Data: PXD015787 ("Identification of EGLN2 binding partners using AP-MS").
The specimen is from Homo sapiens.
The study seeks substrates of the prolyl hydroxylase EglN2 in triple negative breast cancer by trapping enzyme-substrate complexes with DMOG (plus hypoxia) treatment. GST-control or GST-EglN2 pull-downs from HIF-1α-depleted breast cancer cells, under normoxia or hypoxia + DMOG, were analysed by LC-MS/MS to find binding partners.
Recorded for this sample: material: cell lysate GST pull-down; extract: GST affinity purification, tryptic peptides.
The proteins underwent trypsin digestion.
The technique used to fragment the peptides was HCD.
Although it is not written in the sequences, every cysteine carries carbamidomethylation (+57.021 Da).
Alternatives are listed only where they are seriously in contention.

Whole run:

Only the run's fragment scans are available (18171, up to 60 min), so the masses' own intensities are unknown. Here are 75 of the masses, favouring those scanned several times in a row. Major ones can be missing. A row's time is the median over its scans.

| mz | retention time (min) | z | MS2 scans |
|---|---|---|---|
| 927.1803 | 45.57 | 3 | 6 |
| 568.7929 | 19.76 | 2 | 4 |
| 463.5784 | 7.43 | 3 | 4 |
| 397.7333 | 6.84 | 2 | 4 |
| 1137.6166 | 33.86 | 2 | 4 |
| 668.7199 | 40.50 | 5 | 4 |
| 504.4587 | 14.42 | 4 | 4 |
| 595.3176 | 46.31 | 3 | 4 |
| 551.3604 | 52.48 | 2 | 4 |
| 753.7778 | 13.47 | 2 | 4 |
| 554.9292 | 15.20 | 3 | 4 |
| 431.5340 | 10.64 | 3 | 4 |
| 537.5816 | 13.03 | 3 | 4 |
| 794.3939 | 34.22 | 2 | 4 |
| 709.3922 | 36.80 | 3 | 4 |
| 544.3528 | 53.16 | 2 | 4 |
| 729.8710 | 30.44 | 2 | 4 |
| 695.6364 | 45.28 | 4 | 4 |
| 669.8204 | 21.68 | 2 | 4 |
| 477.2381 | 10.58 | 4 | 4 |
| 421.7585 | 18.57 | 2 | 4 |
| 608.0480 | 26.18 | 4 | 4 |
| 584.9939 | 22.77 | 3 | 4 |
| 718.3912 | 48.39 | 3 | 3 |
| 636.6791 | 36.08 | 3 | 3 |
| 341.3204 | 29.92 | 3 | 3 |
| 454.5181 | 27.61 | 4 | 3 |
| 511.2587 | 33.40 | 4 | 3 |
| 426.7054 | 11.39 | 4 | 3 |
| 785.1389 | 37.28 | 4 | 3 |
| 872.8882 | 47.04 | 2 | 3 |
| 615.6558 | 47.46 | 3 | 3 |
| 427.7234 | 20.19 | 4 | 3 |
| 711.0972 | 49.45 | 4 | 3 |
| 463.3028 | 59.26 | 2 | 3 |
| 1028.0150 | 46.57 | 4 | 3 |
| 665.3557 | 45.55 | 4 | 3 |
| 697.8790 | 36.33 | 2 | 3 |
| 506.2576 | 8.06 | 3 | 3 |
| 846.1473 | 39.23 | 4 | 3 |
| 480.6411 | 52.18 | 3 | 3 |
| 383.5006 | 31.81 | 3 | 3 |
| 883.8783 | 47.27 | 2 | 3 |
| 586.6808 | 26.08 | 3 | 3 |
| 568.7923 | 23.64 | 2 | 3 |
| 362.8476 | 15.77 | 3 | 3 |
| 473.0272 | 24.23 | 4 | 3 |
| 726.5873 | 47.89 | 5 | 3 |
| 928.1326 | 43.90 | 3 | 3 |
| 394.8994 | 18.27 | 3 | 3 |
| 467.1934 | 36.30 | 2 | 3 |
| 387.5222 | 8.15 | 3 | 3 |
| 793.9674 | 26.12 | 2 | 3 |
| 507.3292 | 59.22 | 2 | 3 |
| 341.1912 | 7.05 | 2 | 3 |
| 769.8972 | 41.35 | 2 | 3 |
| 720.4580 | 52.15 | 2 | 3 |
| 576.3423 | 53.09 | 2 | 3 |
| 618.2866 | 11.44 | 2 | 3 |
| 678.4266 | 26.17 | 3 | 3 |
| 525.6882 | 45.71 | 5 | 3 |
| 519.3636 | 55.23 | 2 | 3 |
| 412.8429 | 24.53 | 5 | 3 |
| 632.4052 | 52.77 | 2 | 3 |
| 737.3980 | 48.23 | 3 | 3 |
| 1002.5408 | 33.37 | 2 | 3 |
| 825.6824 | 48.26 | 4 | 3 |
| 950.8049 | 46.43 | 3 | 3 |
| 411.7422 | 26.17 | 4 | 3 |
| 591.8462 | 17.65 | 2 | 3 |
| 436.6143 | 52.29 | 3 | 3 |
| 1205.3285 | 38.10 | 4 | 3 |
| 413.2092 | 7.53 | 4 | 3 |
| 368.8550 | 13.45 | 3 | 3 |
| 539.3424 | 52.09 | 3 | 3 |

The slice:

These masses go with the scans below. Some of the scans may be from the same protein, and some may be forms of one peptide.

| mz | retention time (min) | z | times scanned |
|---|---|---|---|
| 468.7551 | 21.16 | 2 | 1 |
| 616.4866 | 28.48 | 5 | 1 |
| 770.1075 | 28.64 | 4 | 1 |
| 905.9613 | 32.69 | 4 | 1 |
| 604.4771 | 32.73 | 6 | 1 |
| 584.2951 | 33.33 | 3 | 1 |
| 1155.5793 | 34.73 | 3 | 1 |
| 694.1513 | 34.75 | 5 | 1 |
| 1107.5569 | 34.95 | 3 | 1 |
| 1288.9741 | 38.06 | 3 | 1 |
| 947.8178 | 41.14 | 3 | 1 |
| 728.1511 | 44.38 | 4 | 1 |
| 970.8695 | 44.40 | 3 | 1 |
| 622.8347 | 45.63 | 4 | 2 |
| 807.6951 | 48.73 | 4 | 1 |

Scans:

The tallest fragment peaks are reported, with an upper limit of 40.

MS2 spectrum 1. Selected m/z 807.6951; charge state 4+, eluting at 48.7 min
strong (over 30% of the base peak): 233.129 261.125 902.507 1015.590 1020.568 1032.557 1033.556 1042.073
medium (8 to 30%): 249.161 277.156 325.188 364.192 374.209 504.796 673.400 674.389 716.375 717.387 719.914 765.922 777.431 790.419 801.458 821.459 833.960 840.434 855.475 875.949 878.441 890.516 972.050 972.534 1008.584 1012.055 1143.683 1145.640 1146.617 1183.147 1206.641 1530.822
What each peak is: no assignments
ID: no reliable match

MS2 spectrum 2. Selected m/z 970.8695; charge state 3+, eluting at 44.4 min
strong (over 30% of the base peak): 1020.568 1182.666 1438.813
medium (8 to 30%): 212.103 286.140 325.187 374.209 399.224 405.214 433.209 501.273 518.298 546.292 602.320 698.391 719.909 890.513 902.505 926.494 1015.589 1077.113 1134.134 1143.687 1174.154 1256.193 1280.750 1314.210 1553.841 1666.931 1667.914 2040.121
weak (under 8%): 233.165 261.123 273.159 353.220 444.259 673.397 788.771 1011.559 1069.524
What each peak is: 673.397 -> y6; 902.505 -> y8; 1015.589 -> y9; 1143.687 -> y10; 1280.750 -> y11; 1438.813 -> y13; 719.909 -> y13^2; 1553.841 -> y14; 1666.931 -> y15; 890.513 -> y16^2; 2040.121 -> y18; 1020.568 -> y18^2; 1077.113 -> y19^2; 1134.134 -> y20^2; 1182.666 -> y21^2; 1256.193 -> y22^2; 399.224 -> b4; 546.292 -> b5; 1011.559 -> y18-18^2; 1174.154 -> y21-17^2; 518.298 -> a5; 212.103 -> internal-PN; 261.123 -> internal-PY; 286.140 -> internal-GLD; 325.187 -> internal-PNL; 374.209 -> internal-LPY; 433.209 -> internal-GLDF; 602.320 -> internal-PYLID; 698.391 -> internal-PNLPYL
ID: LGLDFPNLPYLIDGTHKITQSNAILR picked at isotope +1 (almost certain)
From: Glutathione S-transferase Mu 2 (GSTM2, P28161)

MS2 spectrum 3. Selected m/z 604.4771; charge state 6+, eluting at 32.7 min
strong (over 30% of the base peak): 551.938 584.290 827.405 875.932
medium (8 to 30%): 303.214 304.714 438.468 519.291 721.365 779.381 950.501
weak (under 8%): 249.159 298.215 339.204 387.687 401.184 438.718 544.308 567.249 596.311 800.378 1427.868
What each peak is: 303.214 -> y2; 519.291 -> y4; 950.501 -> y8; 721.365 -> y13^2; 827.405 -> y15^2; 551.938 -> y15^3; 875.932 -> y16^2; 584.290 -> y16^3; 800.378 -> b8; 596.311 -> b6-18; 298.215 -> internal-LAL
ID: ATKSPEEGAETPVYLALLPPDAEGPHGQFVSEKR picked at isotope +1 (about even)
From: Carbonyl reductase [NADPH] 1 (CBR1, P16152), if the peptide is right

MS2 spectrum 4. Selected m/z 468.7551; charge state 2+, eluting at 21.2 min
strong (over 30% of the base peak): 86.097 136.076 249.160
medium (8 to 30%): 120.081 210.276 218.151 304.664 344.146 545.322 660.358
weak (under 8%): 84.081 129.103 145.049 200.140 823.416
What each peak is: 218.151 -> y2; 545.322 -> y5; 660.358 -> y6; 823.416 -> y7; 129.103 -> y1-18; 200.140 -> y2-18; 249.160 -> a2; 344.146 -> internal-DID; 84.081 -> immonium K-17; 86.097 -> immonium L/I; 136.076 -> immonium Y
ID: LYDIDVAK (highly likely)
From: Large ribosomal subunit protein uL23 (RPL23A, P62750)

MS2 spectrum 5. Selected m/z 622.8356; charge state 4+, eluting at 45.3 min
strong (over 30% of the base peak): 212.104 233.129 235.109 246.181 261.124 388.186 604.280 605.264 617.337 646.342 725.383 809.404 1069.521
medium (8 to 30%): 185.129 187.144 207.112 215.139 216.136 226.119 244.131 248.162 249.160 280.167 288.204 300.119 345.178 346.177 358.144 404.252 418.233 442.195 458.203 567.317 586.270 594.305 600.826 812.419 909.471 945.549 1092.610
What each peak is: no assignments
ID: no reliable match

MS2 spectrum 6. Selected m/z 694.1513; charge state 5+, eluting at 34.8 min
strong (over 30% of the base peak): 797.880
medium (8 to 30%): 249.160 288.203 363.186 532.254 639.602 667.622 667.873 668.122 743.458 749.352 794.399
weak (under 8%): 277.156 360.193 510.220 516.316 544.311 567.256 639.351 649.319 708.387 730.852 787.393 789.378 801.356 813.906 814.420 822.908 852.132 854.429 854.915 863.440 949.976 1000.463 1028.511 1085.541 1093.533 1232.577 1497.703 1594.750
What each peak is: 363.186 -> y3; 794.399 -> y7; 1028.511 -> y9; 1085.541 -> y10; 1497.703 -> y14; 749.352 -> y14^2; 1594.750 -> y15; 797.880 -> y15^2; 532.254 -> y15^3; 854.429 -> y16^2; 1000.463 -> b10; 649.319 -> b13^2; 730.852 -> b14^2; 787.393 -> b15^2; 822.908 -> b16^2; 360.193 -> y6-18^2; 789.378 -> y15-17^2; 813.906 -> b16-18^2; 249.160 -> internal-YL-28; 277.156 -> internal-YL; 510.220 -> internal-PPDAE; 544.311 -> internal-PVYLA
ID: ATKSPEEGAETPVYLALLPPDAEGPHGQFVSEK picked at isotope +2 (highly likely)
From: Carbonyl reductase [NADPH] 1 (CBR1, P16152)

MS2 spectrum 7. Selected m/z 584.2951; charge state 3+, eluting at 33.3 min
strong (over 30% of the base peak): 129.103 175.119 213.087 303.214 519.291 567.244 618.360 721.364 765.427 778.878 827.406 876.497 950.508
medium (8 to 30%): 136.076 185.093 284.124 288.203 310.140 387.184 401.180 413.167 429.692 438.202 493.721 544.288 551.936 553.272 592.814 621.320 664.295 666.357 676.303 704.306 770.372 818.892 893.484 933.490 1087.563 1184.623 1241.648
What each peak is: 175.119 -> y1; 303.214 -> y2; 519.291 -> y4; 618.360 -> y5; 765.427 -> y6; 893.484 -> y7; 950.508 -> y8; 1087.563 -> y9; 544.288 -> y9^2; 1184.623 -> y10; 592.814 -> y10^2; 1241.648 -> y11; 621.320 -> y11^2; 721.364 -> y13^2; 778.878 -> y14^2; 827.406 -> y15^2; 551.936 -> y15^3; 310.140 -> b3; 567.244 -> b6; 664.295 -> b7; 401.180 -> b8^2; 429.692 -> b9^2; 493.721 -> b10^2; 933.490 -> y8-17; 770.372 -> y14-17^2; 818.892 -> y15-17^2; 185.093 -> internal-PD-28; 213.087 -> internal-PD; 284.124 -> internal-PDA; 413.167 -> internal-PDAE
ID: PPDAEGPHGQFVSEKR (highly likely)
From: Carbonyl reductase [NADPH] 1 (CBR1, P16152)

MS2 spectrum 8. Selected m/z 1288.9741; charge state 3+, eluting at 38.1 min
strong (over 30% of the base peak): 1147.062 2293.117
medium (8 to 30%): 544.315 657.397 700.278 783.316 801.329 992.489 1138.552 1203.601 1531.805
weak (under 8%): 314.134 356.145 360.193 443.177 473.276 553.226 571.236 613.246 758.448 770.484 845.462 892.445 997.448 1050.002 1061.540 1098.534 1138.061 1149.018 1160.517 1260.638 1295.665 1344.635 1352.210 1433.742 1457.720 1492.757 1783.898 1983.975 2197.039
What each peak is: 845.462 -> y6; 1061.540 -> y8; 1492.757 -> y12; 1783.898 -> y15; 892.445 -> y15^2; 1983.975 -> y17; 992.489 -> y17^2; 1050.002 -> y18^2; 1098.534 -> y19^2; 2293.117 -> y20; 1147.062 -> y20^2; 1203.601 -> y21^2; 1295.665 -> y23^2; 1352.210 -> y24^2; 1433.742 -> y25^2; 1531.805 -> y27^2; 314.134 -> b3; 443.177 -> b4; 571.236 -> b6; 700.278 -> b7; 801.329 -> b8; 997.448 -> b10; 1160.517 -> b11; 1344.635 -> b13; 1457.720 -> b14; 1138.061 -> y20-18^2; 1138.552 -> y20-17^2; 553.226 -> b6-18; 783.316 -> b8-18; 356.145 -> internal-PEE; 360.193 -> internal-PVY; 473.276 -> internal-PVYL; 544.315 -> internal-PVYLA; 613.246 -> internal-PEEGAE; 657.397 -> internal-PVYLAL
ID: SPEEGAETPVYLALLPPDAEGPHGQFVSEKRVEQW picked at isotope +2 (almost certain)
From: Carbonyl reductase [NADPH] 1 (CBR1, P16152)

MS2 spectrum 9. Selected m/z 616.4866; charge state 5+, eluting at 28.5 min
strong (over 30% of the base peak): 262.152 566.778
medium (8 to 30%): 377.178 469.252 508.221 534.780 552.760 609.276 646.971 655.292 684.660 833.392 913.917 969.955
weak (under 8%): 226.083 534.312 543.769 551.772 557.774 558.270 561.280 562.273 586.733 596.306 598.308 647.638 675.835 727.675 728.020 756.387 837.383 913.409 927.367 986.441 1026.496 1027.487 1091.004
What each peak is: 262.152 -> y2; 377.178 -> y3; 508.221 -> y4; 655.292 -> y5; 927.367 -> b8; 913.409 -> b15^2; 609.276 -> b15^3; 969.955 -> b16^2; 646.971 -> b16^3; 1026.496 -> b17^2; 684.660 -> b17^3; 1091.004 -> b18^2; 727.675 -> b18^3; 913.917 -> b15^2 isotope
ID: HNLCGESEKEQIREDILENQFMDSR picked at isotope +1 (highly likely)
From: Glutathione S-transferase Mu 2 (GSTM2, P28161)

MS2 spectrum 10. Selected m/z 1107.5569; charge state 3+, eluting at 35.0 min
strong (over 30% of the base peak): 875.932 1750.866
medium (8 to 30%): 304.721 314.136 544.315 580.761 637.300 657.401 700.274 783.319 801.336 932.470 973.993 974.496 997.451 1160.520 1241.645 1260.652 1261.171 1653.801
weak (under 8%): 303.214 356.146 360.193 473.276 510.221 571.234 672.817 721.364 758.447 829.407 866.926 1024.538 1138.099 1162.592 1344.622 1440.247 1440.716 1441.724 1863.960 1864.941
Relative to scan 7, the neutral mass is about 1569.79 Da heavier. The peaks in common include scan 7's y2, y11 and y13^2.
What each peak is: 303.214 -> y2; 1241.645 -> y11; 1441.724 -> y13; 721.364 -> y13^2; 1653.801 -> y15; 1750.866 -> y16; 875.932 -> y16^2; 1863.960 -> y17; 932.470 -> y17^2; 1024.538 -> y19^2; 1162.592 -> y21^2; 1260.652 -> y23^2; 314.136 -> b3; 571.234 -> b6; 700.274 -> b7; 801.336 -> b8; 997.451 -> b10; 1160.520 -> b11; 1344.622 -> b13; 866.926 -> y16-18^2; 783.319 -> b8-18; 356.146 -> internal-PEE; 360.193 -> internal-PVY; 473.276 -> internal-PVYL; 510.221 -> internal-PPDAE; 544.315 -> internal-PVYLA; 657.401 -> internal-PVYLAL
ID: SPEEGAETPVYLALLPPDAEGPHGQFVSEKR (highly likely)
From: Carbonyl reductase [NADPH] 1 (CBR1, P16152)

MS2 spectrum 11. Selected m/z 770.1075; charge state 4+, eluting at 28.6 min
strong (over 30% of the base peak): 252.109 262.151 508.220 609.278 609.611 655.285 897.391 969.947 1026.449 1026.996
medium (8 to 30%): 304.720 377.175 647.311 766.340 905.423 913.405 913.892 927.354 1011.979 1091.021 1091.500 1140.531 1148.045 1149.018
What each peak is: 262.151 -> y2; 377.175 -> y3; 508.220 -> y4; 655.285 -> y5; 897.391 -> y7; 1026.449 -> y8; 1011.979 -> y16^2; 1140.531 -> y18^2; 252.109 -> b2; 927.354 -> b8; 913.405 -> b15^2; 609.278 -> b15^3; 969.947 -> b16^2; 1091.021 -> b18^2; 1148.045 -> b19^2; 609.611 -> b15^3 isotope
ID: HNLCGESEKEQIREDILENQFMDSR (almost certain)
From: Glutathione S-transferase Mu 2 (GSTM2, P28161)

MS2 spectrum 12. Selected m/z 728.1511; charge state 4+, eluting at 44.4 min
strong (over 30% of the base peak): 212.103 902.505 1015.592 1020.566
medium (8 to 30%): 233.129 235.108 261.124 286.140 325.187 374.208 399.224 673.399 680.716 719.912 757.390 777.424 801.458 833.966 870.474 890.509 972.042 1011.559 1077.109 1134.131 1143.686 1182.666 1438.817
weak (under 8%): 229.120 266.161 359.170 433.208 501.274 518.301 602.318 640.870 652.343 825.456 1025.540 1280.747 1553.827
What each peak is: 673.399 -> y6; 801.458 -> y7; 902.505 -> y8; 1015.592 -> y9; 1143.686 -> y10; 1280.747 -> y11; 640.870 -> y11^2; 1438.817 -> y13; 719.912 -> y13^2; 777.424 -> y14^2; 833.966 -> y15^2; 890.509 -> y16^2; 972.042 -> y17^2; 1020.566 -> y18^2; 680.716 -> y18^3; 1077.109 -> y19^2; 1134.131 -> y20^2; 1182.666 -> y21^2; 399.224 -> b4; 757.390 -> b7; 870.474 -> b8; 825.456 -> y15-17^2; 1011.559 -> y18-18^2; 212.103 -> internal-PN; 229.120 -> internal-LD; 233.129 -> internal-PY-28; 261.124 -> internal-PY; 266.161 -> internal-HK; 286.140 -> internal-GLD; 325.187 -> internal-PNL; 359.170 -> internal-FPN; 374.208 -> internal-LPY; 433.208 -> internal-GLDF; 602.318 -> internal-PYLID
ID: LGLDFPNLPYLIDGTHKITQSNAILR (almost certain)
From: Glutathione S-transferase Mu 2 (GSTM2, P28161)

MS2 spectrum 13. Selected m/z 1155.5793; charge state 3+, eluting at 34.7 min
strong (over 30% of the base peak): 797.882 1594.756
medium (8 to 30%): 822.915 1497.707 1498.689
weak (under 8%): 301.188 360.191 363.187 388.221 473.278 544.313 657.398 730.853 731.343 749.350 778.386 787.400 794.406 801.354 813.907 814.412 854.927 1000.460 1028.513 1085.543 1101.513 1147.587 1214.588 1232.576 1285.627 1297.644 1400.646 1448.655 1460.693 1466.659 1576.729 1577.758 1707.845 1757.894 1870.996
What each peak is: 363.187 -> y3; 794.406 -> y7; 1028.513 -> y9; 1085.543 -> y10; 1214.588 -> y11; 1285.627 -> y12; 1400.646 -> y13; 1497.707 -> y14; 749.350 -> y14^2; 1594.756 -> y15; 797.882 -> y15^2; 1707.845 -> y16; 301.188 -> b3; 388.221 -> b4; 1000.460 -> b10; 1101.513 -> b11; 1297.644 -> b13; 1460.693 -> b14; 730.853 -> b14^2; 787.400 -> b15^2; 822.915 -> b16^2; 1757.894 -> b17; 1870.996 -> b18; 360.191 -> y6-18^2; 1576.729 -> y15-18; 778.386 -> b15-18^2; 813.907 -> b16-18^2; 814.412 -> b16-17^2; 473.278 -> internal-PVYL; 544.313 -> internal-PVYLA; 657.398 -> internal-PVYLAL
ID: ATKSPEEGAETPVYLALLPPDAEGPHGQFVSEK (almost certain)
From: Carbonyl reductase [NADPH] 1 (CBR1, P16152)

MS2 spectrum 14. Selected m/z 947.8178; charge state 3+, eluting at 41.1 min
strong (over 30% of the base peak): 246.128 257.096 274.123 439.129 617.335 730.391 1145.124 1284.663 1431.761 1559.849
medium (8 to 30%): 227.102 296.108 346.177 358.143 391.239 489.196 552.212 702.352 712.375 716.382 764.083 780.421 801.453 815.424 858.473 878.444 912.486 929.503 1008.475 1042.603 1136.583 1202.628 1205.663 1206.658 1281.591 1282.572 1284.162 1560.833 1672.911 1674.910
What each peak is: 391.239 -> y3; 617.335 -> y5; 801.453 -> y7; 929.503 -> y8; 1042.603 -> y9; 1205.663 -> y10; 1431.761 -> y12; 716.382 -> y12^2; 1559.849 -> y13; 780.421 -> y13^2; 1672.911 -> y14; 1145.124 -> y19^2; 1202.628 -> y20^2; 1284.162 -> y21^2; 274.123 -> b2; 552.212 -> b4; 1281.591 -> b10; 912.486 -> y8-17; 1136.583 -> y19-17^2; 246.128 -> a2; 227.102 -> internal-PE; 358.143 -> internal-PEM; 439.129 -> internal-CYD; 489.196 -> internal-PDFE; 702.352 -> internal-PEYLQA; 1206.658 -> y10 isotope; 1284.663 -> y21^2 isotope
ID: LCYDPDFEKLKPEYLQALPEMLK picked at isotope +1 (almost certain)
From: Glutathione S-transferase Mu 2 (GSTM2, P28161)

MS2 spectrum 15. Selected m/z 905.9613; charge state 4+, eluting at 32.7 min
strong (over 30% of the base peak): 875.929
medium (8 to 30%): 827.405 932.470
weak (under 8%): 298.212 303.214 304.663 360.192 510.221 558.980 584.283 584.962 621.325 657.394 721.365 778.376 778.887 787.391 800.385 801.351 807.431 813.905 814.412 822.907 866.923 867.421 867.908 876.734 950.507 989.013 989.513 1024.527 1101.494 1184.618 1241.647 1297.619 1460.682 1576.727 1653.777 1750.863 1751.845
Against scan 13, the neutral mass is about 156.10 Da heavier. Shared peaks include scan 13's b11, b13, b14, b15^2 and b16^2. Moved by the same mass, divided by the ion's charge: that scan's y7 to 950.507 (y8 here), y9 to 1184.618 (y10 here), y10 to 1241.647 (y11 here), y14 to 1653.777 (y15 here), y14^2 to 827.405 (y15^2 here).
What each peak is: 303.214 -> y2; 950.507 -> y8; 1184.618 -> y10; 1241.647 -> y11; 621.325 -> y11^2; 721.365 -> y13^2; 778.887 -> y14^2; 1653.777 -> y15; 827.405 -> y15^2; 1750.863 -> y16; 875.929 -> y16^2; 584.283 -> y16^3; 932.470 -> y17^2; 989.013 -> y18^2; 1024.527 -> y19^2; 800.385 -> b8; 1101.494 -> b11; 1297.619 -> b13; 1460.682 -> b14; 787.391 -> b15^2; 822.907 -> b16^2; 866.923 -> y16-18^2; 867.421 -> y16-17^2; 778.376 -> b15-18^2; 813.905 -> b16-18^2; 814.412 -> b16-17^2; 298.212 -> internal-LAL; 360.192 -> internal-PVY; 510.221 -> internal-PPDAE; 657.394 -> internal-PVYLAL; 989.513 -> y18^2 isotope
ID: ATKSPEEGAETPVYLALLPPDAEGPHGQFVSEKR (highly likely)
From: Carbonyl reductase [NADPH] 1 (CBR1, P16152)

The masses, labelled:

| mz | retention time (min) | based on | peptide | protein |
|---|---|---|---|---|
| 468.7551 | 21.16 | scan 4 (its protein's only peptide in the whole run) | LYDIDVAK | RPL23A (rests on one peptide) |
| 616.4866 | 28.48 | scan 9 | HNLCGESEKEQIREDILENQFMDSR picked at isotope +1 | GSTM2 |
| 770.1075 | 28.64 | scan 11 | HNLCGESEKEQIREDILENQFMDSR | GSTM2 |
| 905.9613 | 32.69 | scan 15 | ATKSPEEGAETPVYLALLPPDAEGPHGQFVSEKR | CBR1 |
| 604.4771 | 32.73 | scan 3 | ATKSPEEGAETPVYLALLPPDAEGPHGQFVSEKR picked at isotope +1 (uncertain) | CBR1, if the peptide is right |
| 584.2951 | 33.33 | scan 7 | PPDAEGPHGQFVSEKR | CBR1 |
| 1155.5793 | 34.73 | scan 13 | ATKSPEEGAETPVYLALLPPDAEGPHGQFVSEK | CBR1 |
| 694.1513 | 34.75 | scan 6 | ATKSPEEGAETPVYLALLPPDAEGPHGQFVSEK picked at isotope +2 | CBR1 |
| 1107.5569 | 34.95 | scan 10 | SPEEGAETPVYLALLPPDAEGPHGQFVSEKR | CBR1 |
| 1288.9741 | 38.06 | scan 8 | SPEEGAETPVYLALLPPDAEGPHGQFVSEKRVEQW picked at isotope +2 | CBR1 |
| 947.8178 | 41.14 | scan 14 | LCYDPDFEKLKPEYLQALPEMLK picked at isotope +1 | GSTM2 |
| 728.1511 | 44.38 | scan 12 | LGLDFPNLPYLIDGTHKITQSNAILR | GSTM2 |
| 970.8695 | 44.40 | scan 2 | LGLDFPNLPYLIDGTHKITQSNAILR picked at isotope +1 | GSTM2 |
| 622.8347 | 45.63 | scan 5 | unlabelled | - |
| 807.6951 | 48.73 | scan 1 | unlabelled | - |

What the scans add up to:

- Scans 2, 9, 11, 12 and 14: 3 peptides of Glutathione S-transferase Mu 2 (GSTM2, P28161). These scans cover residues 53-78, 84-108 and 114-136 of its 218 residues.
- Scans 6, 7, 8, 10, 13 and 15: 5 peptides of Carbonyl reductase [NADPH] 1 (CBR1, P16152). These scans cover residues 240-277 of its 277 residues. Scan 3 may belong here too.